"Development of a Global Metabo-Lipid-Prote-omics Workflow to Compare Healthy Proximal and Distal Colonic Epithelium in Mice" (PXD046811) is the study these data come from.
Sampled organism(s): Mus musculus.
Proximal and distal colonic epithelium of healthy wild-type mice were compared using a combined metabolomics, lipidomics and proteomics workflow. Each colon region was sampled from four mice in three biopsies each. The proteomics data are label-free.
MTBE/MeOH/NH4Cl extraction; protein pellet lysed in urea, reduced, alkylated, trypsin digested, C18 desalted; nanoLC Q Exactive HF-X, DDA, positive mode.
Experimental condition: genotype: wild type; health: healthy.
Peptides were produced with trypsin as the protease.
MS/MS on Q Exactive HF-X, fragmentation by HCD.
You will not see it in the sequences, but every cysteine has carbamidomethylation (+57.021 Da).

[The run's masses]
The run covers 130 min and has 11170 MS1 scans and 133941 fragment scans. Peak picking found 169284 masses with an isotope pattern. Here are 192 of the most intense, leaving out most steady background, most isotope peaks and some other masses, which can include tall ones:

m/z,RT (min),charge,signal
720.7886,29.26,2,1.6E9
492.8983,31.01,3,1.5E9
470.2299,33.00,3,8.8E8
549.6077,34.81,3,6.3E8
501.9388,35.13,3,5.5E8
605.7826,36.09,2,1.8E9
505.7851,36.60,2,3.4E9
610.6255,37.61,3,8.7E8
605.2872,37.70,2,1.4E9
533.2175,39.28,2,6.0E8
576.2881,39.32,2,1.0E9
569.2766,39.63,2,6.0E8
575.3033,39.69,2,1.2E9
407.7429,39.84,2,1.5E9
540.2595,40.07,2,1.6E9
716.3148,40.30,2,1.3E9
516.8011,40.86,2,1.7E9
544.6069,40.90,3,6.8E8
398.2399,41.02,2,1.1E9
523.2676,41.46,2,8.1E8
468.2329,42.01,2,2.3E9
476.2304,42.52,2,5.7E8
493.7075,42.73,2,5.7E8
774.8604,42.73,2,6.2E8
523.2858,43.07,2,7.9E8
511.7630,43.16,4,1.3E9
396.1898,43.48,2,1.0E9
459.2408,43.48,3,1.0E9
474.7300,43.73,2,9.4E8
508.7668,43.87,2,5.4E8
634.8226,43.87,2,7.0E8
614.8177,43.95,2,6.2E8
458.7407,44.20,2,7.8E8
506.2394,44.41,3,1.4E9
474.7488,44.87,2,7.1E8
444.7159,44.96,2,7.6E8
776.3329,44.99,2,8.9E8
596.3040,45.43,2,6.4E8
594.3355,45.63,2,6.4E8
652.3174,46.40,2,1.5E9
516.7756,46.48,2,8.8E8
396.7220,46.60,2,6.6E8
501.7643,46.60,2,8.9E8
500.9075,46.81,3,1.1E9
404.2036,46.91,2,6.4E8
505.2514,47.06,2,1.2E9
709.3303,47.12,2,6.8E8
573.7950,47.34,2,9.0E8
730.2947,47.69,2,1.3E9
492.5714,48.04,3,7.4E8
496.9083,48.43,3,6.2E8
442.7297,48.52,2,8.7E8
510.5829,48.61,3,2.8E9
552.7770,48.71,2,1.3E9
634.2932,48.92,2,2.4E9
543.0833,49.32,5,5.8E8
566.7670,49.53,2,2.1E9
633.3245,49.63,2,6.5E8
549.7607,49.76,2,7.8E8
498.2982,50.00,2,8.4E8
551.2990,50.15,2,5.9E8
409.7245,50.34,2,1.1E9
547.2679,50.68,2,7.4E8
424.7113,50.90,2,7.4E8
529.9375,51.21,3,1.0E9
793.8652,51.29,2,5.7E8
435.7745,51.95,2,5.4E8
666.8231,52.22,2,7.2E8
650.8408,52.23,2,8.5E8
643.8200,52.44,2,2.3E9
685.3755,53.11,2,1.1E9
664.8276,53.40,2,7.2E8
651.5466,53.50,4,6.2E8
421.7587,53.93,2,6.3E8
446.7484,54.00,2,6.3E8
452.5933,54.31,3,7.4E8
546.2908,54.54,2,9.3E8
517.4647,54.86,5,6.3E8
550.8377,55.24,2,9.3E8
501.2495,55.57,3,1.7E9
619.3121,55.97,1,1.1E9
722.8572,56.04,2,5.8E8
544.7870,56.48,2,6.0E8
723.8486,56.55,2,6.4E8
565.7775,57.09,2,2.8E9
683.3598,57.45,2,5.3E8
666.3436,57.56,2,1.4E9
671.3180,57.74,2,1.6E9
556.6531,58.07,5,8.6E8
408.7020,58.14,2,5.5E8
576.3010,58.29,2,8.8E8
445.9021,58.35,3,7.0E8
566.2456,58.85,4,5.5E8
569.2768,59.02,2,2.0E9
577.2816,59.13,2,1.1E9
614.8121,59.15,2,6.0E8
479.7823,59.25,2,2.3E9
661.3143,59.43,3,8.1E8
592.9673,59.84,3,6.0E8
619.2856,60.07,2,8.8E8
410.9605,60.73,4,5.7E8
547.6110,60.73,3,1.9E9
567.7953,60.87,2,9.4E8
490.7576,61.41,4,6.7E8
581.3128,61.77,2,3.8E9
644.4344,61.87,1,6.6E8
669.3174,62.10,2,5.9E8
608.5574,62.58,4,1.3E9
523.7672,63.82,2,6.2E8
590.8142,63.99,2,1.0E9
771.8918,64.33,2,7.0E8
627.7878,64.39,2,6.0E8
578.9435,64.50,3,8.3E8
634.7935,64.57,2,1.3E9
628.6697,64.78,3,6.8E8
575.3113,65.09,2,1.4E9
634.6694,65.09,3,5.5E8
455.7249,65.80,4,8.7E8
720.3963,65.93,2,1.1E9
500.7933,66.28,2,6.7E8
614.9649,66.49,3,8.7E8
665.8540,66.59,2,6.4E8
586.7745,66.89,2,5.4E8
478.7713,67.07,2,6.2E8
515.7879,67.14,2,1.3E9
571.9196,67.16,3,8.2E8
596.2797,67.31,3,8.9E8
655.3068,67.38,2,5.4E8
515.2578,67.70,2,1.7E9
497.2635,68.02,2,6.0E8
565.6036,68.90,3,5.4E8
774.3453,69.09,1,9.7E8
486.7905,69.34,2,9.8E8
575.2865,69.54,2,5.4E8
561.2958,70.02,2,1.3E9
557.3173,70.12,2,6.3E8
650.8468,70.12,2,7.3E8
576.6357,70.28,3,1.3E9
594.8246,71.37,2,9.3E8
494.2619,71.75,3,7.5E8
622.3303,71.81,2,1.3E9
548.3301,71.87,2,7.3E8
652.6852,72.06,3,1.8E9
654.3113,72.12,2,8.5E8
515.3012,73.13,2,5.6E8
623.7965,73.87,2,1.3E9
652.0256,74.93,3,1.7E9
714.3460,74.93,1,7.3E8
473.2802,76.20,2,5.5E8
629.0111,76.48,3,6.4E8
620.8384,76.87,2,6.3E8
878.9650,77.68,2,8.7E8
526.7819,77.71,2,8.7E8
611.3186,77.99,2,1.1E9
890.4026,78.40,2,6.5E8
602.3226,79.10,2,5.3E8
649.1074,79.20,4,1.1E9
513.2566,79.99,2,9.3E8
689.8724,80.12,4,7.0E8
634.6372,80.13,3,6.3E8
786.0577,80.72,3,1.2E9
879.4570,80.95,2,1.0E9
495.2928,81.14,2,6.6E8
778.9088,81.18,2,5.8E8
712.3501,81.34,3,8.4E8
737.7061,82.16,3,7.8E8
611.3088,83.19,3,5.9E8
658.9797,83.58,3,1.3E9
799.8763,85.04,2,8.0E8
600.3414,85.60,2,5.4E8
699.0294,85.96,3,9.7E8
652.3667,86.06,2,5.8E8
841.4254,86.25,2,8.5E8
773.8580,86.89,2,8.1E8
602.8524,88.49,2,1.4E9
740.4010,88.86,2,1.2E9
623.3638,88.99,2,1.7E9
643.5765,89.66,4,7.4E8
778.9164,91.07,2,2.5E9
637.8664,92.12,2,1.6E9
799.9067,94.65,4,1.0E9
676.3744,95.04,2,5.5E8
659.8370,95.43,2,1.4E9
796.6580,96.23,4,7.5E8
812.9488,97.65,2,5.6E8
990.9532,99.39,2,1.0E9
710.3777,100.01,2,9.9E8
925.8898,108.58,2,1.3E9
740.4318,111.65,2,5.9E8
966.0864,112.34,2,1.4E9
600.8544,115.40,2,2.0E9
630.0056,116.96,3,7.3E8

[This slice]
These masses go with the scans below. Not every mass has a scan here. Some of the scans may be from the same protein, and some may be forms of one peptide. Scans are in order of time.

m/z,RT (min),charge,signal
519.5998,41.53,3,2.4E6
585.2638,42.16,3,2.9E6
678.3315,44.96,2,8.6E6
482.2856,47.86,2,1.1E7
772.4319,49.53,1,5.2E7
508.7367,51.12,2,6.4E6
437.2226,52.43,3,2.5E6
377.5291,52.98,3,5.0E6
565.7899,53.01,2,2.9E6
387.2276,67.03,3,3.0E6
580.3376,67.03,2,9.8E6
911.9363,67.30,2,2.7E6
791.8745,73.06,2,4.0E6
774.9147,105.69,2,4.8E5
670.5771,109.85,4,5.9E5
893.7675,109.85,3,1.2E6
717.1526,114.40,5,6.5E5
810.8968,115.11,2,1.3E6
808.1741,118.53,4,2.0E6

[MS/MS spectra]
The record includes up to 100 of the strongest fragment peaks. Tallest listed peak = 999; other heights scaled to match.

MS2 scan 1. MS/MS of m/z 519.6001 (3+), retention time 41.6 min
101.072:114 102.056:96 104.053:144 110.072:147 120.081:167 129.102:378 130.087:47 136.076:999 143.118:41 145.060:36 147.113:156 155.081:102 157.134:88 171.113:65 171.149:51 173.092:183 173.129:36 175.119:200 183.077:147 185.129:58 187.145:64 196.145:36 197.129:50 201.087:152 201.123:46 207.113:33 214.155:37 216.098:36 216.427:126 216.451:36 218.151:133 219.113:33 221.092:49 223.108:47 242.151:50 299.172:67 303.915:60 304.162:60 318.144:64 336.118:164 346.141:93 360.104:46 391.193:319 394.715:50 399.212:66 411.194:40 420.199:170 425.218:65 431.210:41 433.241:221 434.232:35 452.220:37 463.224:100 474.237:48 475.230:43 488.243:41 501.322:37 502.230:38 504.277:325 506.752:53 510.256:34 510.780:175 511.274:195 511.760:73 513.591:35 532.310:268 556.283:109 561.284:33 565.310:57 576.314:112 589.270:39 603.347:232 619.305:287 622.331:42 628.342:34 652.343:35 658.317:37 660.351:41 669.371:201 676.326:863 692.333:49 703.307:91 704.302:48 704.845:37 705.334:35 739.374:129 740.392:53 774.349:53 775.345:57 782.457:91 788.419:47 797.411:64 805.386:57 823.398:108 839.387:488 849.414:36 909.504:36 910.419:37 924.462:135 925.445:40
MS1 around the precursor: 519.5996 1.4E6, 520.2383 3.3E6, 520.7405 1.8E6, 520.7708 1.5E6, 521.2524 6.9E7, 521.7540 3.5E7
Peak identities: 147.113 (y1 +K); 218.151 (y2 +A); 433.241 (y4 +SQ); 532.310 (y5 +V); 603.347 (y6 +A); 565.310 (b5); 622.331 (b6 +G); 823.398 (b8 +SN); 129.102 (y1-H2O); 130.087 (y1-NH3); 201.123 (y2-NH3); 692.333 (b7-NH3); 101.072 (immonium Q); 104.053 (immonium M); 110.072 (immonium H)
Putative peptide: SVHQLGSNMAVSQAK [confident, 99%]
Source protein: Zinc finger ZZ-type and EF-hand domain-containing protein 1 (Zzef1, Q5SSH7)
Another precursor seems to contribute: EAYGDLSER (2+), giving 175.119 (y1); 201.087 (b2); 304.162 (y2); 391.193 (y3); 504.277 (y4); 619.305 (y5); 676.326 (y6); 839.387 (y7)

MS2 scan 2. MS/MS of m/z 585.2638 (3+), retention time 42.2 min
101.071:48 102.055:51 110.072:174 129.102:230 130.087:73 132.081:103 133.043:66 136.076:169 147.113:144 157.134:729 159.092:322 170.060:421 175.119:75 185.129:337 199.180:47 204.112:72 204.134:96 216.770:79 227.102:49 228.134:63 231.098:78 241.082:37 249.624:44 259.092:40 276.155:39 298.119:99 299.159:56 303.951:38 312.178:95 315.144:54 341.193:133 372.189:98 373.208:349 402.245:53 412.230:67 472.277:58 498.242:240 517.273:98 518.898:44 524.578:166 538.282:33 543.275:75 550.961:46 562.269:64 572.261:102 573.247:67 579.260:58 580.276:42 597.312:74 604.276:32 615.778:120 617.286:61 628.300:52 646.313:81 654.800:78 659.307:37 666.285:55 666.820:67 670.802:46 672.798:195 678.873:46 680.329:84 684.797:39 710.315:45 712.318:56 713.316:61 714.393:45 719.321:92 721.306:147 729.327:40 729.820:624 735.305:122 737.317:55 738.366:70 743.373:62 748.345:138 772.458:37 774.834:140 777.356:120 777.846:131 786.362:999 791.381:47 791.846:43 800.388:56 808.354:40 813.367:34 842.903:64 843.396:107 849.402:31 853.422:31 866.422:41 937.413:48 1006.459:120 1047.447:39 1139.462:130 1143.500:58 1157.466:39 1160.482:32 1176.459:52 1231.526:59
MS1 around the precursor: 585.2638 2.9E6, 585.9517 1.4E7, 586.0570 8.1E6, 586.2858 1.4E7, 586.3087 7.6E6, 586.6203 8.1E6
Peak identities: 175.119 (y1 +R); 312.178 (y2 +H); 498.242 (y4 +GE); 249.624 (y4(2+)); 597.312 (y5 +V); 299.159 (y5(2+)); 617.286 (y10(2+)); 666.820 (y11(2+) +V); 748.345 (y12(2+) +Y); 259.092 (b2 +EE); 1157.466 (b9); 580.276 (y5-NH3); 241.082 (b2-H2O); 659.307 (b5-H2O); 937.413 (b7-H2O); 1139.462 (b9-H2O); 102.055 (a1); 231.098 (a2); 579.260 (precursor-H2O(3+)); 110.072 (immonium H); 136.076 (immonium Y)
Putative peptide: EEYVRYDSDVGEHR [confident, 99%]
Source protein: H-2 class II histocompatibility antigen, A beta chain (H2-Ab1, P14483)
Another precursor seems to contribute: ALLNNSHYYHMAHGK (3+), giving 147.113 (y1); 185.129 (b2); 204.134 (y2); 341.193 (y3); 412.230 (y4); 543.275 (y5); 680.329 (y6); 843.396 (y7); 1006.459 (y8)

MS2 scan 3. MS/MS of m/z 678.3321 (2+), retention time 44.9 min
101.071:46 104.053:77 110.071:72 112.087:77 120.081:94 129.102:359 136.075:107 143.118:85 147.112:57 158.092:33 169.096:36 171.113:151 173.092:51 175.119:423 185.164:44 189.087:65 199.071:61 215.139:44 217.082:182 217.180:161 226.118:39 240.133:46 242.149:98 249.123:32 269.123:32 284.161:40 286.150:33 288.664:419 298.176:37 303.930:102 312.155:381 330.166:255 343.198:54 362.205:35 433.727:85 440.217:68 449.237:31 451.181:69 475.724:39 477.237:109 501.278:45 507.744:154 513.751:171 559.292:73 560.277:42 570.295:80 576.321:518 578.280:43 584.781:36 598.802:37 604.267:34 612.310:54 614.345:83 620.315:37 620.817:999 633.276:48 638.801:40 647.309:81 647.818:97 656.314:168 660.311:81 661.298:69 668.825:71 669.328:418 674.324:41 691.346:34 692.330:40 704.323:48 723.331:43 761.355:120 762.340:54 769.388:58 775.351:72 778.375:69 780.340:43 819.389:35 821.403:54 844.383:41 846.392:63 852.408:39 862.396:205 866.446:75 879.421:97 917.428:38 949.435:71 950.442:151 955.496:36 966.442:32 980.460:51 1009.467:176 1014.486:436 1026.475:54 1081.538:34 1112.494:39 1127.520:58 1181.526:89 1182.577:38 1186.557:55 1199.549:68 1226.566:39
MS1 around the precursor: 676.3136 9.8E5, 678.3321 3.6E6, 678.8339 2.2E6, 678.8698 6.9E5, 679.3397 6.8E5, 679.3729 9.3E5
Peak identities: 175.119 (y1 +R); 576.321 (y5); 691.346 (y6 +D); 778.375 (y7 +S); 879.421 (y8 +T); 440.217 (y8(2+)); 513.751 (y9(2+) +F); 570.295 (y10(2+) +L); 620.817 (y11(2+) +T); 217.082 (b2 +DT); 330.166 (b3 +L); 477.237 (b4 +F); 578.280 (b5 +T); 780.340 (b7 +SD); 158.092 (y1-NH3); 559.292 (y5-NH3); 674.324 (y6-NH3); 761.355 (y7-NH3); 862.396 (y8-NH3); 1009.467 (y9-NH3); 612.310 (y11-NH3(2+)); 199.071 (b2-H2O); 312.155 (b3-H2O); 560.277 (b5-H2O); 647.309 (b6-H2O); 189.087 (a2); 449.237 (a4); 669.328 (precursor-H2O(2+)); 215.139 (TL internal); 249.123 (FT internal); 362.205 (TLF internal); 451.181 (FTSD internal); 112.087 (immonium R-NH3); 120.081 (immonium F)
Putative peptide: DTLFTSDSGTRR [confident, 99%]
Source protein: Collagen alpha-1(XIV) chain (Col14a1, Q80X19)

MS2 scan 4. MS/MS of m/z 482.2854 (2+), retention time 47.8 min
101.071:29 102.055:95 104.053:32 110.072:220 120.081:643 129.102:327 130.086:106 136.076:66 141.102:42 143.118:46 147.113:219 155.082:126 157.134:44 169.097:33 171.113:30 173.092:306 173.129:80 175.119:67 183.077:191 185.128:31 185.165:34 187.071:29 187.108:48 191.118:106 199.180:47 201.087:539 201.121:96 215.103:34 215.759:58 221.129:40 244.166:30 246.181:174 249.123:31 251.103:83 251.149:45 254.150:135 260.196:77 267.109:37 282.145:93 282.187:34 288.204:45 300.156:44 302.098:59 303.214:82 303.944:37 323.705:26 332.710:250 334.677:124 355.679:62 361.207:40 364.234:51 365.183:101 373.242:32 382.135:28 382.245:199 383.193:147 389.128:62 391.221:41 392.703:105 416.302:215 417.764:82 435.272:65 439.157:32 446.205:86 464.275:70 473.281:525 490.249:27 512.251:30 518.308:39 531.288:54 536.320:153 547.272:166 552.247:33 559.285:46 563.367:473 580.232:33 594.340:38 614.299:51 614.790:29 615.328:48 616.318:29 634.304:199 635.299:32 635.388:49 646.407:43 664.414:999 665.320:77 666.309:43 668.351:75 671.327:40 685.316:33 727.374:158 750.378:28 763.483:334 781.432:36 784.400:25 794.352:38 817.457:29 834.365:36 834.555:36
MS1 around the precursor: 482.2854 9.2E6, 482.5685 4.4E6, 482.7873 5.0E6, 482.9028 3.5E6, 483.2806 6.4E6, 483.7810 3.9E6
Peak identities: 147.113 (y1 +K); 303.214 (y2 +R); 416.302 (y3 +L); 563.367 (y4 +F); 282.187 (y4(2+)); 664.414 (y5 +T); 332.710 (y5(2+)); 763.483 (y6 +V); 382.245 (y6(2+)); 417.764 (y7(2+) +A); 201.087 (b2 +EA); 300.156 (b3 +V); 817.457 (b7); 129.102 (y1-H2O); 130.086 (y1-NH3); 646.407 (y5-H2O); 323.705 (y5-H2O(2+)); 373.242 (y6-H2O(2+)); 183.077 (b2-H2O); 282.145 (b3-H2O); 383.193 (b4-H2O); 102.055 (a1); 173.092 (a2); 473.281 (precursor-H2O(2+)); 143.118 (AV-CO internal); 171.113 (AV internal); 221.129 (TF-CO internal); 249.123 (TF internal); 518.308 (TFLR internal); 120.081 (immonium F)
Putative peptide: EAVTFLRK [confident, 99%]
Source protein: Dihydrolipoyllysine-residue succinyltransferase component of 2-oxoglutarate dehydrogenase complex, mitochondrial (Dlst, Q9D2G2)

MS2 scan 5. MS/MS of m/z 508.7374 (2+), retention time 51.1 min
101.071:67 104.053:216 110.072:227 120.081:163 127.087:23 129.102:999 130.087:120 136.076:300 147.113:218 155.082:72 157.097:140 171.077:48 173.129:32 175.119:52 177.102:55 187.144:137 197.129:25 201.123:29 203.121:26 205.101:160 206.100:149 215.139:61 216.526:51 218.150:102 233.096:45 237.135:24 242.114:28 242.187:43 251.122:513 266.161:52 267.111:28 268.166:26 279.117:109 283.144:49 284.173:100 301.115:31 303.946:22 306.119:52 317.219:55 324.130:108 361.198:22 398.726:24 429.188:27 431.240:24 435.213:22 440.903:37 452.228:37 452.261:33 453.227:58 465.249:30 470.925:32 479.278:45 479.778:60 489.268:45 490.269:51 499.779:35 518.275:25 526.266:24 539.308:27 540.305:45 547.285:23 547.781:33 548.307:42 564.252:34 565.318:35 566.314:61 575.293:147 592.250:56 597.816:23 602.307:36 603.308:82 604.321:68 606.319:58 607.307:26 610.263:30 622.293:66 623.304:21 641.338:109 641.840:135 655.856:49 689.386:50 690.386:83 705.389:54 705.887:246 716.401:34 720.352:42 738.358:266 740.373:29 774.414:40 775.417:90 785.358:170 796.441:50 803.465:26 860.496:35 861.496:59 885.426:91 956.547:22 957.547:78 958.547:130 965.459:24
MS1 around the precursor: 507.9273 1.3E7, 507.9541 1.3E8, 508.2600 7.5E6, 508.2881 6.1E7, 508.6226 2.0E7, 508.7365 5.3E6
Peak identities: 147.113 (y1 +K); 284.173 (y2 +H); 431.240 (y3 +F); 518.275 (y4 +S); 575.293 (y5 +G); 738.358 (y6 +Y); 885.426 (y7 +F); 279.117 (b2 +MF); 129.102 (y1-H2O); 130.087 (y1-NH3); 266.161 (y2-H2O); 720.352 (y6-H2O); 251.122 (a2); 429.188 (GSFH internal); 104.053 (immonium M); 110.072 (immonium H); 120.081 (immonium F); 136.076 (immonium Y)
Putative peptide: MFYGSFHK [confident, 99%]
Source protein: Collagen alpha-1(XIV) chain (Col14a1, Q80X19)

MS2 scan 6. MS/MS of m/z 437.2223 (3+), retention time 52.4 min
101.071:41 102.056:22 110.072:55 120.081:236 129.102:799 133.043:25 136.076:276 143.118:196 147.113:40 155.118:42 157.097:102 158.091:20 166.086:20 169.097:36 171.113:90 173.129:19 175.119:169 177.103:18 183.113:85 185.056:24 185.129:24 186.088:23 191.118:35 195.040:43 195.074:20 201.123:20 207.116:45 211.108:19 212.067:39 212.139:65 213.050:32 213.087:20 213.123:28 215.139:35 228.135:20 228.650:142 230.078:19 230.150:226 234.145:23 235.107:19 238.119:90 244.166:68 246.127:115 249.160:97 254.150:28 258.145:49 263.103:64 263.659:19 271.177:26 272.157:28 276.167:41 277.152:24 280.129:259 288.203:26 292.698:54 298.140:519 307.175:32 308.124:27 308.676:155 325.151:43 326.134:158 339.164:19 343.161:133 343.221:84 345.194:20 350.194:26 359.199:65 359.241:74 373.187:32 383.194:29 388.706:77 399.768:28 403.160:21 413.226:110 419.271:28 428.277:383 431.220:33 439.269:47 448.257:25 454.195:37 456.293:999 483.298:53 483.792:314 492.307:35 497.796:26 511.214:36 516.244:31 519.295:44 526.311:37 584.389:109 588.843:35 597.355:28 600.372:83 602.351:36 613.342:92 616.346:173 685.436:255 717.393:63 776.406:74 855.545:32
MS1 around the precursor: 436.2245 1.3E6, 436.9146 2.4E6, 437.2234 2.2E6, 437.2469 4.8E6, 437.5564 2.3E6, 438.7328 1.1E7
Peak identities: 175.119 (y1 +R); 276.167 (y2 +T); 413.226 (y3 +H); 207.116 (y3(2+)); 526.311 (y4 +I); 263.659 (y4(2+)); 613.342 (y5 +S); 307.175 (y5(2+)); 776.406 (y6 +Y); 388.706 (y6(2+)); 158.091 (y1-NH3); 403.160 (b3-H2O); 516.244 (b4-H2O); 101.071 (a1); 431.220 (precursor-H2O(3+)); 102.056 (immonium E); 110.072 (immonium H); 136.076 (immonium Y)
Putative peptide: QEYIYSIHTR [probable, 85%]
Source protein: Epididymis-specific alpha-mannosidase (Man2b2, O54782)

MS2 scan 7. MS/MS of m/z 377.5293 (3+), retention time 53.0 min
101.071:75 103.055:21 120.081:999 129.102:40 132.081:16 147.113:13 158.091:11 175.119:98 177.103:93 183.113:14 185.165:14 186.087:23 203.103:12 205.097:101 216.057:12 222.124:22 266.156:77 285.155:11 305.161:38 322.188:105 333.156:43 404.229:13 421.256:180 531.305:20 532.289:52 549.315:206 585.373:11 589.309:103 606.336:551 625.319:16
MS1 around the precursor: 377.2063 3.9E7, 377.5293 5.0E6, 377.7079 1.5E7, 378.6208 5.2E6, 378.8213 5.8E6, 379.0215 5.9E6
Peak identities: 147.113 (y1 +K); 625.319 (y5); 129.102 (y1-H2O); 203.103 (a2); 120.081 (immonium F)
Putative peptide: TEFKLDSYK [probable, 90%]
Source protein: Collagen alpha-1(XIV) chain (Col14a1, Q80X19)

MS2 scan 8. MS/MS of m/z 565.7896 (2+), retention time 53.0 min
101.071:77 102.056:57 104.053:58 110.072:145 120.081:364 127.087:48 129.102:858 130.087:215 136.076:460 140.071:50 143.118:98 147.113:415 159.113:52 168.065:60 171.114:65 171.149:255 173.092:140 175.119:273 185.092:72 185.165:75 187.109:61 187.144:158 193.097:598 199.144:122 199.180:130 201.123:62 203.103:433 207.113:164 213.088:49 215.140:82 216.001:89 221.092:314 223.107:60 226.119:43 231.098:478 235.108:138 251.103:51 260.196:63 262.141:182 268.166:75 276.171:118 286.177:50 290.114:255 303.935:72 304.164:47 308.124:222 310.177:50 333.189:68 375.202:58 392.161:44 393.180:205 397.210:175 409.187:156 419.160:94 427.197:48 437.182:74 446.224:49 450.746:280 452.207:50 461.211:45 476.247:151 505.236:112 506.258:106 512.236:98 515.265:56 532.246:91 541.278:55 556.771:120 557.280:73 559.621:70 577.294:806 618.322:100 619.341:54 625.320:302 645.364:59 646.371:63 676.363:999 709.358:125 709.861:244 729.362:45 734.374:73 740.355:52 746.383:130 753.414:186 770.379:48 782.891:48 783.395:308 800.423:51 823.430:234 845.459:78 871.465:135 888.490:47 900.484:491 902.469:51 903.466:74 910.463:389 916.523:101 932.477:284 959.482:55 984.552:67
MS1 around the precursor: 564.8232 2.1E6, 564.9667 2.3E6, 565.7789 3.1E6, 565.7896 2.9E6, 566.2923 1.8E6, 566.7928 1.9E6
Peak identities: 147.113 (y1 +K); 310.177 (y2 +Y); 397.210 (y3 +S); 512.236 (y4 +D); 625.320 (y5 +L); 753.414 (y6 +K); 900.484 (y7 +F); 450.746 (y7(2+)); 515.265 (y8(2+) +E); 231.098 (b2 +TE); 506.258 (b4 +FK); 619.341 (b5 +L); 734.374 (b6 +D); 129.102 (y1-H2O); 130.087 (y1-NH3); 213.088 (b2-H2O); 203.103 (a2); 557.280 (precursor-NH3(2+)); 102.056 (immonium E); 120.081 (immonium F); 136.076 (immonium Y)
Putative peptide: TEFKLDSYK [confident, 99%]
Source protein: Collagen alpha-1(XIV) chain (Col14a1, Q80X19)
Another precursor seems to contribute: GYSFVTTAER (2+), giving 175.119 (y1); 221.092 (b2); 304.164 (y2); 308.124 (b3); 375.202 (y3); 476.247 (y4); 577.294 (y5); 676.363 (y6); 823.430 (y7); 910.463 (y8)

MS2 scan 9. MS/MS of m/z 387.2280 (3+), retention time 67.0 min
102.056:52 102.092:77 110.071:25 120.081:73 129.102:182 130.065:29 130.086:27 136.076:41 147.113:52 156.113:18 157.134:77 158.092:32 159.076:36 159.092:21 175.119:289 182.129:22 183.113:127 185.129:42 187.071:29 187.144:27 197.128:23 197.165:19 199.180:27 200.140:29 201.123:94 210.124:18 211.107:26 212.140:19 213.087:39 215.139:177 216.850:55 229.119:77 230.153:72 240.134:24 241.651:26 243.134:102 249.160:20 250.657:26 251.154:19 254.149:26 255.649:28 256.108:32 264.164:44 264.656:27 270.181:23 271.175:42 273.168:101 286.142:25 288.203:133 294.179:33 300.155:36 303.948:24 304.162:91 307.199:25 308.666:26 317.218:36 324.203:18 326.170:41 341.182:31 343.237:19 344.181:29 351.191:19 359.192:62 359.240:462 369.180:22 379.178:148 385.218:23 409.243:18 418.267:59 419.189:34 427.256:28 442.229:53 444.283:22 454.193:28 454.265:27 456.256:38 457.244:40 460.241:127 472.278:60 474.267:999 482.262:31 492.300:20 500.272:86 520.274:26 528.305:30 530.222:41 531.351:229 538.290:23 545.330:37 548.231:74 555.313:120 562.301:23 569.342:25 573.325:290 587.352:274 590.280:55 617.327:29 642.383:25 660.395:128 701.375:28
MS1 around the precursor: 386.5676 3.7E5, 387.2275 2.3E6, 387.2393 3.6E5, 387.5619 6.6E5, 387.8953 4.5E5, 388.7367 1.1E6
Peak identities: 175.119 (y1 +R); 288.203 (y2 +I); 359.240 (y3 +A); 474.267 (y4 +D); 587.352 (y5 +L); 294.179 (y5(2+)); 230.153 (b2 +TK); 359.192 (b3 +E); 460.241 (b4 +T); 573.325 (b5 +L); 158.092 (y1-NH3); 271.175 (y2-NH3); 456.256 (y4-H2O); 457.244 (y4-NH3); 569.342 (y5-H2O); 212.140 (b2-H2O); 341.182 (b3-H2O); 442.229 (b4-H2O); 555.313 (b5-H2O); 545.330 (a5); 157.134 (AI-CO internal); 159.076 (DA-CO internal); 185.129 (AI internal); 187.071 (DA internal); 187.144 (TL-CO internal); 197.128 (TL-H2O internal); 201.123 (LD-CO internal); 215.139 (TL internal); 229.119 (LD internal); 300.155 (LDA internal); 326.170 (ETL-H2O internal); 344.181 (ETL internal); 472.278 (KETL internal); 102.056 (immonium E)
Putative peptide: TKETLLDAIR [confident, 99%]
Source protein: Collagen alpha-1(XIV) chain (Col14a1, Q80X19)

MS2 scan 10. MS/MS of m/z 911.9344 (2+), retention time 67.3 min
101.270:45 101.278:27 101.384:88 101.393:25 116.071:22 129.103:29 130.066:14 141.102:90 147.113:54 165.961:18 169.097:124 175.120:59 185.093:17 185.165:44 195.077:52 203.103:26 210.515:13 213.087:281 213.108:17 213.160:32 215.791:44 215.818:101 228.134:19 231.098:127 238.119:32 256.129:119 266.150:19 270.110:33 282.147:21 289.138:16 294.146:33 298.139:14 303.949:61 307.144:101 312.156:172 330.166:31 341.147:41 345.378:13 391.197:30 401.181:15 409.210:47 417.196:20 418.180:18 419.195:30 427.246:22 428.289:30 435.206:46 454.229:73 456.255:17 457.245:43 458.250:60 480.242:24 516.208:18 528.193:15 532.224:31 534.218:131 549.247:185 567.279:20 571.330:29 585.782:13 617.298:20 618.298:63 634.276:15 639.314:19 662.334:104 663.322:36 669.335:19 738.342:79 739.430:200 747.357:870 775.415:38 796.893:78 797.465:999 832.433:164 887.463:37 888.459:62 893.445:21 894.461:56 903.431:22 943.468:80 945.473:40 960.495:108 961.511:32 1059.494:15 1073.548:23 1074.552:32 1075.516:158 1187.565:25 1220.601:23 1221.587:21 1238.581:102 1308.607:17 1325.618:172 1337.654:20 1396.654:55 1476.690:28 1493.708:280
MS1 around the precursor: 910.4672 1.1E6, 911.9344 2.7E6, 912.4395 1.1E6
Peak identities: 147.113 (y1 +K); 307.144 (y2 +C); 435.206 (y3 +Q); 549.247 (y4 +N); 662.334 (y5 +L); 775.415 (y6 +L); 832.433 (y7 +G); 960.495 (y8 +Q); 1075.516 (y9 +D); 1238.581 (y10 +Y); 1325.618 (y11 +S); 1396.654 (y12 +A); 1493.708 (y13 +P); 747.357 (y13(2+)); 796.893 (y14(2+) +V); 231.098 (b2 +ET); 330.166 (b3 +V); 129.103 (y1-H2O); 418.180 (y3-NH3); 532.224 (y4-NH3); 943.468 (y8-NH3); 1476.690 (y13-NH3); 213.087 (b2-H2O); 312.156 (b3-H2O); 409.210 (b4-H2O); 480.242 (b5-H2O); 567.279 (b6-H2O); 203.103 (a2); 903.431 (precursor-NH3(2+)); 141.102 (PA-CO internal); 169.097 (PA internal); 228.134 (LN internal); 238.119 (PAS-H2O internal); 256.129 (PAS internal); 419.195 (PASY internal); 534.218 (PASYD internal)
Putative peptide: ETVPASYDQGLLNQCK [confident, 99%]
Source protein: Glutathione hydrolase 5 proenzyme (Ggt5, Q9Z2A9)

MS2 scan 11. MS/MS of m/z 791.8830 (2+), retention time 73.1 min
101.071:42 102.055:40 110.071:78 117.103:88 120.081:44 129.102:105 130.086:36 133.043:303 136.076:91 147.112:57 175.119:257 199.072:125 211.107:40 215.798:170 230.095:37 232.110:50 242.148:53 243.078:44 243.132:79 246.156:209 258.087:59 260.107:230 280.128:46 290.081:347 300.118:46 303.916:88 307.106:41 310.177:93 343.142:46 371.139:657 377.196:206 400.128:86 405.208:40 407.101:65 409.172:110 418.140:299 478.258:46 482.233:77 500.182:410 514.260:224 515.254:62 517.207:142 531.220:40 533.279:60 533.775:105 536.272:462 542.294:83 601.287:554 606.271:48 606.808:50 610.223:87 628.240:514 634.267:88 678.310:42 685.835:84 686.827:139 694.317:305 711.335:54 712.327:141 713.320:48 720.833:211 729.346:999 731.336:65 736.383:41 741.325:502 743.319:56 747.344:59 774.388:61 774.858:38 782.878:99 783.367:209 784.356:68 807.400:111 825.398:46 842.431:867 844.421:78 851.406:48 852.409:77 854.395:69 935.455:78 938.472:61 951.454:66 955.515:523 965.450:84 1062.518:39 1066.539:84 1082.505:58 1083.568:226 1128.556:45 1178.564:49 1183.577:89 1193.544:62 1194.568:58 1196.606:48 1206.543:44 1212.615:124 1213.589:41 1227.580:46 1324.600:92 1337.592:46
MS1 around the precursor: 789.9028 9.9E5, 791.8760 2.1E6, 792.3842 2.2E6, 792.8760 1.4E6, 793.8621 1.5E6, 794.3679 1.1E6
Peak identities: 175.119 (y1 +R); 246.156 (y2 +A); 377.196 (y3 +M); 514.260 (y4 +H); 601.287 (y5 +S); 729.346 (y6 +Q); 842.431 (y7 +I); 955.515 (y8 +L); 478.258 (y8(2+)); 1083.568 (y9 +Q); 542.294 (y9(2+)); 1212.615 (y10 +E); 606.808 (y10(2+)); 686.827 (y11(2+) +C); 211.107 (b2 +[-17.0265]-QV); 371.139 (b3 +C); 500.182 (b4 +E); 628.240 (b5 +Q); 741.325 (b6 +L); 1337.592 (b11); 711.335 (y6-H2O); 712.327 (y6-NH3); 825.398 (y7-NH3); 1066.539 (y9-NH3); 533.279 (y9-H2O(2+)); 533.775 (y9-NH3(2+)); 678.310 (y11-NH3(2+)); 343.142 (a3); 782.878 (precursor-H2O(2+)); 783.367 (precursor-NH3(2+)); 232.110 (VC-CO internal); 242.148 (QL internal); 260.107 (VC internal); 290.081 (CE internal); 400.128 (CEQ-H2O internal); 418.140 (CEQ internal); 517.207 (VCEQ internal); 531.220 (CEQL internal); 101.071 (immonium Q); 102.055 (immonium E); 110.071 (immonium H); 133.043 (immonium C(cam))
Putative peptide: [-17.0265]-QVCEQLIQSHMAR [probable, 90%]
Source protein: Collagen alpha-1(XIV) chain (Col14a1, Q80X19)

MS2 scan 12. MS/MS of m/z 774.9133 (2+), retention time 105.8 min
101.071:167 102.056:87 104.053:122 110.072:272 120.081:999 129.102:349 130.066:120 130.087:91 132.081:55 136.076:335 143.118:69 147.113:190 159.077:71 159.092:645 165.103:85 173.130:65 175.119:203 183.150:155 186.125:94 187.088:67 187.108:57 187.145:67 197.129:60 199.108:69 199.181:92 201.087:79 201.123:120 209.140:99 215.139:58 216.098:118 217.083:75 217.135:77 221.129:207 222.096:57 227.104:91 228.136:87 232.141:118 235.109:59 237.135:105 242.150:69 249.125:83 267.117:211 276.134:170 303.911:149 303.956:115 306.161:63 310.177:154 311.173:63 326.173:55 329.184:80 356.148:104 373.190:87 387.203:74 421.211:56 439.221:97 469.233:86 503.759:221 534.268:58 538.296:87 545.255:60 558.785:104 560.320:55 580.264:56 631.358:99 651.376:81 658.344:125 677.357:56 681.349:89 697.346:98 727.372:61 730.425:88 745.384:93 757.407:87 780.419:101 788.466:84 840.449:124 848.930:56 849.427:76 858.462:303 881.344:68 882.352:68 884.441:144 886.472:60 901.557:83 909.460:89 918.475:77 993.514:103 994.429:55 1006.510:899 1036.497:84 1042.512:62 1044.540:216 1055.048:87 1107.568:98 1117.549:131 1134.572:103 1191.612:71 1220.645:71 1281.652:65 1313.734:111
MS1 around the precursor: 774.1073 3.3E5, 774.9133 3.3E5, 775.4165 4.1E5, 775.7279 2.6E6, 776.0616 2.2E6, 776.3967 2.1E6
Peak identities: 175.119 (y1 +R); 387.203 (y3 +PD); 534.268 (y4 +F); 993.514 (y9); 1107.568 (y10 +N); 1220.645 (y11 +L); 216.098 (b2 +NT); 329.184 (b3 +L); 918.475 (y8-H2O); 311.173 (b3-H2O); 538.296 (b5-H2O); 120.081 (immonium F)
Putative peptide: NTLLNGAAIFFPDR [confident, 99%]
Source protein: Zinc finger ZZ-type and EF-hand domain-containing protein 1 (Zzef1, Q5SSH7)
Another precursor seems to contribute: SAEKEISLWFQPEELVEYK (3+), giving 147.113 (y1); 159.077 (b2); 310.177 (y2); 439.221 (y3); 545.255 (b5); 651.376 (y5); 658.344 (b6); 780.419 (y6); 858.462 (b8); 909.460 (y7); 1006.510 (y8); 1044.540 (b9); 1134.572 (y9); 1191.612 (b10)

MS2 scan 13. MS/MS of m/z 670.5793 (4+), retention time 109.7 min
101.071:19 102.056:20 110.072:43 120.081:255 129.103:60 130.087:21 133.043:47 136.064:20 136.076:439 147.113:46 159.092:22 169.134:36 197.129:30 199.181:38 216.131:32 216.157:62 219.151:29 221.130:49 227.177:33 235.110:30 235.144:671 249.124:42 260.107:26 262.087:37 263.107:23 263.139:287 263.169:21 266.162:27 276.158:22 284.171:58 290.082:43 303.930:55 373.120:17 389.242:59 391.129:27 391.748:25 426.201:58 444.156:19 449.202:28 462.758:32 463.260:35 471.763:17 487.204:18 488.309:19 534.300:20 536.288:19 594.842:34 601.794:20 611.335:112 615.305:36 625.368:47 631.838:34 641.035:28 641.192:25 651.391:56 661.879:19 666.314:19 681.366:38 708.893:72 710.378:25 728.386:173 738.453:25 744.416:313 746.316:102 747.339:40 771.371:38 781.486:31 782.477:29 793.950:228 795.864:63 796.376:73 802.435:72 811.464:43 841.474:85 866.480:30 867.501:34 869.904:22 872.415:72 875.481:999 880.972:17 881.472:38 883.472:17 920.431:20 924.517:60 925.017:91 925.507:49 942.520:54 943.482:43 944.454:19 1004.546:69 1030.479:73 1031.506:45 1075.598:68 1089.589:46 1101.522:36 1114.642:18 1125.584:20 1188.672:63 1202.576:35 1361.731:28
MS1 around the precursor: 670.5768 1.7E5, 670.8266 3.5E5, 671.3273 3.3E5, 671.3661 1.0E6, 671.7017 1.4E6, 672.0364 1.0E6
Peak identities: 147.113 (y1 +K); 284.171 (y2 +H); 611.335 (y5 +PMV); 771.371 (y6 +C); 872.415 (y7 +T); 1030.479 (y9 +SA); 1101.522 (y10 +A); 1202.576 (y11 +T); 601.794 (y11(2+)); 666.314 (y12(2+) +E); 746.316 (y13(2+) +C); 795.864 (y14(2+) +V); 615.305 (b5); 728.386 (b6 +L); 841.474 (b7 +I); 942.520 (b8 +T); 471.763 (b8(2+)); 1089.589 (b9 +F); 1188.672 (b10 +V); 594.842 (b10(2+)); 129.103 (y1-H2O); 130.087 (y1-NH3); 266.162 (y2-H2O); 710.378 (b6-H2O); 924.517 (b8-H2O); 925.507 (b8-NH3); 462.758 (b8-H2O(2+)); 536.288 (b9-H2O(2+)); 373.120 (CET-H2O internal); 391.129 (CET internal); 487.204 (IEDE internal); 102.056 (immonium E); 110.072 (immonium H); 120.081 (immonium F); 133.043 (immonium C(cam)); 463.260 (b8-H2O(2+) iso1)
Putative peptide: KIEDELITFVCETASATCPMVHK [confident, 99%]
Source protein: Collagen alpha-1(XIV) chain (Col14a1, Q80X19)
Another precursor seems to contribute: YVYVADILAHEIHVLEK (3+), giving 263.139 (b2); 276.158 (y2); 389.242 (y3); 488.309 (y4); 625.368 (y5); 738.453 (y6); 867.501 (y7); 1075.598 (y9)

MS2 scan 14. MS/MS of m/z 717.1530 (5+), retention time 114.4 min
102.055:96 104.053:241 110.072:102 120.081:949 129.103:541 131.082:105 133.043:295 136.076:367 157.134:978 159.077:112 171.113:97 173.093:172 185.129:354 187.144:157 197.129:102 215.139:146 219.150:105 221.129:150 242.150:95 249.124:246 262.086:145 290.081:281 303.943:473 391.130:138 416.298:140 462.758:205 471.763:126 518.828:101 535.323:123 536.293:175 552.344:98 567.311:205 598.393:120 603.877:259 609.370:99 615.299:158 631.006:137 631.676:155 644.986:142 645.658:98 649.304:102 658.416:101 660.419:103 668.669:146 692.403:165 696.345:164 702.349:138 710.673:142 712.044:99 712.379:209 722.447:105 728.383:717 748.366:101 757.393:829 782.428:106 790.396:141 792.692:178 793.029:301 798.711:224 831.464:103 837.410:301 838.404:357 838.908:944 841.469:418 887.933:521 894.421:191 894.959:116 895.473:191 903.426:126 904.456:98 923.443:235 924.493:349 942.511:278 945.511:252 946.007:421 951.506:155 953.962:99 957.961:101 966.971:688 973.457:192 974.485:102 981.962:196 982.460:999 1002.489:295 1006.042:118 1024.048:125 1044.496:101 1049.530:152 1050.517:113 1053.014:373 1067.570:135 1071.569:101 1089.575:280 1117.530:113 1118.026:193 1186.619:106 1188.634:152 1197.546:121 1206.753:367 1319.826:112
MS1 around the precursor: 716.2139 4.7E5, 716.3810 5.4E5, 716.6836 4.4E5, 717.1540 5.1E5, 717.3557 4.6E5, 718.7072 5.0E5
Against scan 13, this peptide measures about 902.44 Da heavier. The peaks in common include scan 13's b5, b6, b7, b8, b8(2+) and b9. Moved by the same mass, divided by the ion's charge: that scan's y2 to 1186.619 (y11 here), y11(2+) to 1053.014 (y20(2+) here), y12(2+) to 1117.530 (y21(2+) here), y13(2+) to 1197.546 (y22(2+) here).
Peak identities: 535.323 (y5); 1186.619 (y11); 757.393 (y14(2+) +PMV); 837.410 (y15(2+) +C); 887.933 (y16(2+) +T); 923.443 (y17(2+) +A); 966.971 (y18(2+) +S); 644.986 (y18(3+)); 1002.489 (y19(2+) +A); 668.669 (y19(3+)); 1053.014 (y20(2+) +T); 702.349 (y20(3+)); 1117.530 (y21(2+) +E); 1197.546 (y22(2+) +C); 798.711 (y22(3+)); 615.299 (b5); 728.383 (b6 +L); 841.469 (b7 +I); 942.511 (b8 +T); 471.763 (b8(2+)); 1089.575 (b9 +F); 1188.634 (b10 +V); 904.456 (b16(2+)); 129.103 (y1-H2O); 957.961 (y18-H2O(2+)); 1044.496 (y20-NH3(2+)); 924.493 (b8-H2O); 462.758 (b8-H2O(2+)); 1071.569 (b9-H2O); 536.293 (b9-H2O(2+)); 242.150 (LAG internal); 391.130 (CET internal); 102.055 (immonium E); 104.053 (immonium M); 110.072 (immonium H); 120.081 (immonium F); 133.043 (immonium C(cam)); 1118.026 (y21(2+) iso1)
Putative peptide: KIEDELITFVCETASATCPMVHKDGVDLAGFK [confident, 99%]
Source protein: Collagen alpha-1(XIV) chain (Col14a1, Q80X19)

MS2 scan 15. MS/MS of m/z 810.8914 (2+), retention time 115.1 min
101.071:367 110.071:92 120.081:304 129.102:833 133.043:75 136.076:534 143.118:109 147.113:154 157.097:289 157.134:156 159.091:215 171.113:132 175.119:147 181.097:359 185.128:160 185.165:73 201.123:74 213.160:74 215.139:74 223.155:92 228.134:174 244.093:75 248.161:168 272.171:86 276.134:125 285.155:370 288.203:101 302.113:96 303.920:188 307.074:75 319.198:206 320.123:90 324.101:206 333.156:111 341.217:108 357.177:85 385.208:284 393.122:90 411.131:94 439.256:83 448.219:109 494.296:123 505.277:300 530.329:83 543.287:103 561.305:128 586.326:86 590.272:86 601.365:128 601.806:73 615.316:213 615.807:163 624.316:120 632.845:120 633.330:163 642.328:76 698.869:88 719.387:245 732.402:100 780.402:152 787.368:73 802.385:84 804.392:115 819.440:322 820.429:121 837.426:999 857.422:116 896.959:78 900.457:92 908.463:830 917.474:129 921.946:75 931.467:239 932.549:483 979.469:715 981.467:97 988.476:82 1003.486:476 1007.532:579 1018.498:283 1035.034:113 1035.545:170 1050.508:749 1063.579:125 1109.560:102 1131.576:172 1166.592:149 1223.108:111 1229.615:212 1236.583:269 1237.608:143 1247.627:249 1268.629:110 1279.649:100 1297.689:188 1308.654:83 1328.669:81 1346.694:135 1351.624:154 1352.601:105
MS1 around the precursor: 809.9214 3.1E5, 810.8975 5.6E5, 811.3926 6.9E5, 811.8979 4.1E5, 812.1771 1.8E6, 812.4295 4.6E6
Peak identities: 175.119 (y1 +R); 288.203 (y2 +L); 530.329 (y4 +EI); 601.365 (y5 +A); 732.402 (y6 +M); 819.440 (y7 +S); 979.469 (y8 +C); 1050.508 (y9 +A); 1236.583 (y10 +W); 1351.624 (y11 +D); 157.097 (b2 +VG); 385.208 (b4 +LD); 642.328 (b6 +WA); 624.316 (b6-H2O); 129.102 (a2); 802.385 (precursor-NH3(2+)); 133.043 (immonium C(cam)); 159.091 (immonium W)
Putative peptide: VGLDWACSMAEILR [probable, 90%]
Source protein: Zinc finger ZZ-type and EF-hand domain-containing protein 1 (Zzef1, Q5SSH7)

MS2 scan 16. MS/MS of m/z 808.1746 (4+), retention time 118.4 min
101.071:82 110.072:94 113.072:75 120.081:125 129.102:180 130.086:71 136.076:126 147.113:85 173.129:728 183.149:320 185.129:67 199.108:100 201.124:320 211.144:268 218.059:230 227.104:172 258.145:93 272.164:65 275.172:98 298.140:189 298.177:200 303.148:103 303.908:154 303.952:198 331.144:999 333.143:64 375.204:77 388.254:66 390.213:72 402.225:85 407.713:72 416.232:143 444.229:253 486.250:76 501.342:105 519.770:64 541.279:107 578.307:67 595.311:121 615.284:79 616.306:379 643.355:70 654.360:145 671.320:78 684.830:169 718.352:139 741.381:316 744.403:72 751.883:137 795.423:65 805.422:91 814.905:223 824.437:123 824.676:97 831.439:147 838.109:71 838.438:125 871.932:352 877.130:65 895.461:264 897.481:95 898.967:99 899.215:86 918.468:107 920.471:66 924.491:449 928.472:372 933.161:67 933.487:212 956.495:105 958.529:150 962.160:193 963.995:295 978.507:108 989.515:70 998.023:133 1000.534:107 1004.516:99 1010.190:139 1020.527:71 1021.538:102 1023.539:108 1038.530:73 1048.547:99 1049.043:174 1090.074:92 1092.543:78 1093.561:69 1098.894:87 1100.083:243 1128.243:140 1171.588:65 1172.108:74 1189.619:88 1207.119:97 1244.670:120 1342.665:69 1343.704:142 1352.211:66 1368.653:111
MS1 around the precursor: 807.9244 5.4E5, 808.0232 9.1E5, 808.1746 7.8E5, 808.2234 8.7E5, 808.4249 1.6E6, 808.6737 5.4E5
Peak identities: 390.213 (y4); 616.306 (y6 +PE); 744.403 (y7 +K); 978.507 (y9 +SF); 1092.543 (y10 +N); 1368.653 (y12 +FE); 684.830 (y12(2+)); 741.381 (y13(2+) +I); 814.905 (y14(2+) +F); 871.932 (y15(2+) +N); 928.472 (y16(2+) +L); 963.995 (y17(2+) +A); 1020.527 (y18(2+) +L); 1049.043 (y19(2+) +G); 1010.190 (y28(3+)); 201.124 (b2 +SL); 298.177 (b3 +P); 918.468 (b9); 1189.619 (b12 +LTG); 595.311 (b12(2+)); 643.355 (b13-NH3(2+)); 173.129 (a2); 298.140 (PEA internal); 375.204 (LNF internal); 120.081 (immonium F); 136.076 (immonium Y)
Putative peptide: SLPYKGGNTLTGLALNFIFENSFKPEAGSR as its M+1 isotope [confident, 98%]
Source protein: Collagen alpha-1(XIV) chain (Col14a1, Q80X19)

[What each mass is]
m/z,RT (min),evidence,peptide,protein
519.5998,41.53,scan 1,SVHQLGSNMAVSQAK,Zzef1
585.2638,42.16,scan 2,EEYVRYDSDVGEHR,H2-Ab1
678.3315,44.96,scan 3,DTLFTSDSGTRR,Col14a1
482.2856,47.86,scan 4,EAVTFLRK,Dlst
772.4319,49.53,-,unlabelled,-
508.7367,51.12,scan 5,MFYGSFHK,Col14a1
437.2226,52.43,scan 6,QEYIYSIHTR,Man2b2
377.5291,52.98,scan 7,TEFKLDSYK,Col14a1
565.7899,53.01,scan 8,TEFKLDSYK,Col14a1
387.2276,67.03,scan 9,TKETLLDAIR,Col14a1
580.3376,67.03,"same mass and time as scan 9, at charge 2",TKETLLDAIR,Col14a1
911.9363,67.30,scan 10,ETVPASYDQGLLNQCK,Ggt5
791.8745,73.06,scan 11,[-17.0265]-QVCEQLIQSHMAR,Col14a1
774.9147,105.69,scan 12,NTLLNGAAIFFPDR,Zzef1
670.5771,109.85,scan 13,KIEDELITFVCETASATCPMVHK,Col14a1
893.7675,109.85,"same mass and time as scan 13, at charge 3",KIEDELITFVCETASATCPMVHK,Col14a1
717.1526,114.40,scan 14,KIEDELITFVCETASATCPMVHKDGVDLAGFK,Col14a1
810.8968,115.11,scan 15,VGLDWACSMAEILR,Zzef1
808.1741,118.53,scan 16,SLPYKGGNTLTGLALNFIFENSFKPEAGSR as its M+1 isotope,Col14a1

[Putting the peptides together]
- Scans 1, 12 and 15: 3 peptides of Zinc finger ZZ-type and EF-hand domain-containing protein 1 (Zzef1, Q5SSH7). These scans cover residues 857-870, 1226-1240 and 2160-2173 of its 2924 residues.
- Scans 3, 5, 7, 8, 9, 11, 13, 14 and 16: 8 peptides of Collagen alpha-1(XIV) chain (Col14a1, Q80X19). These scans cover residues 228-257, 1084-1102, 1122-1133, 1201-1232, 1353-1360 and 1623-1635 of its 1797 residues.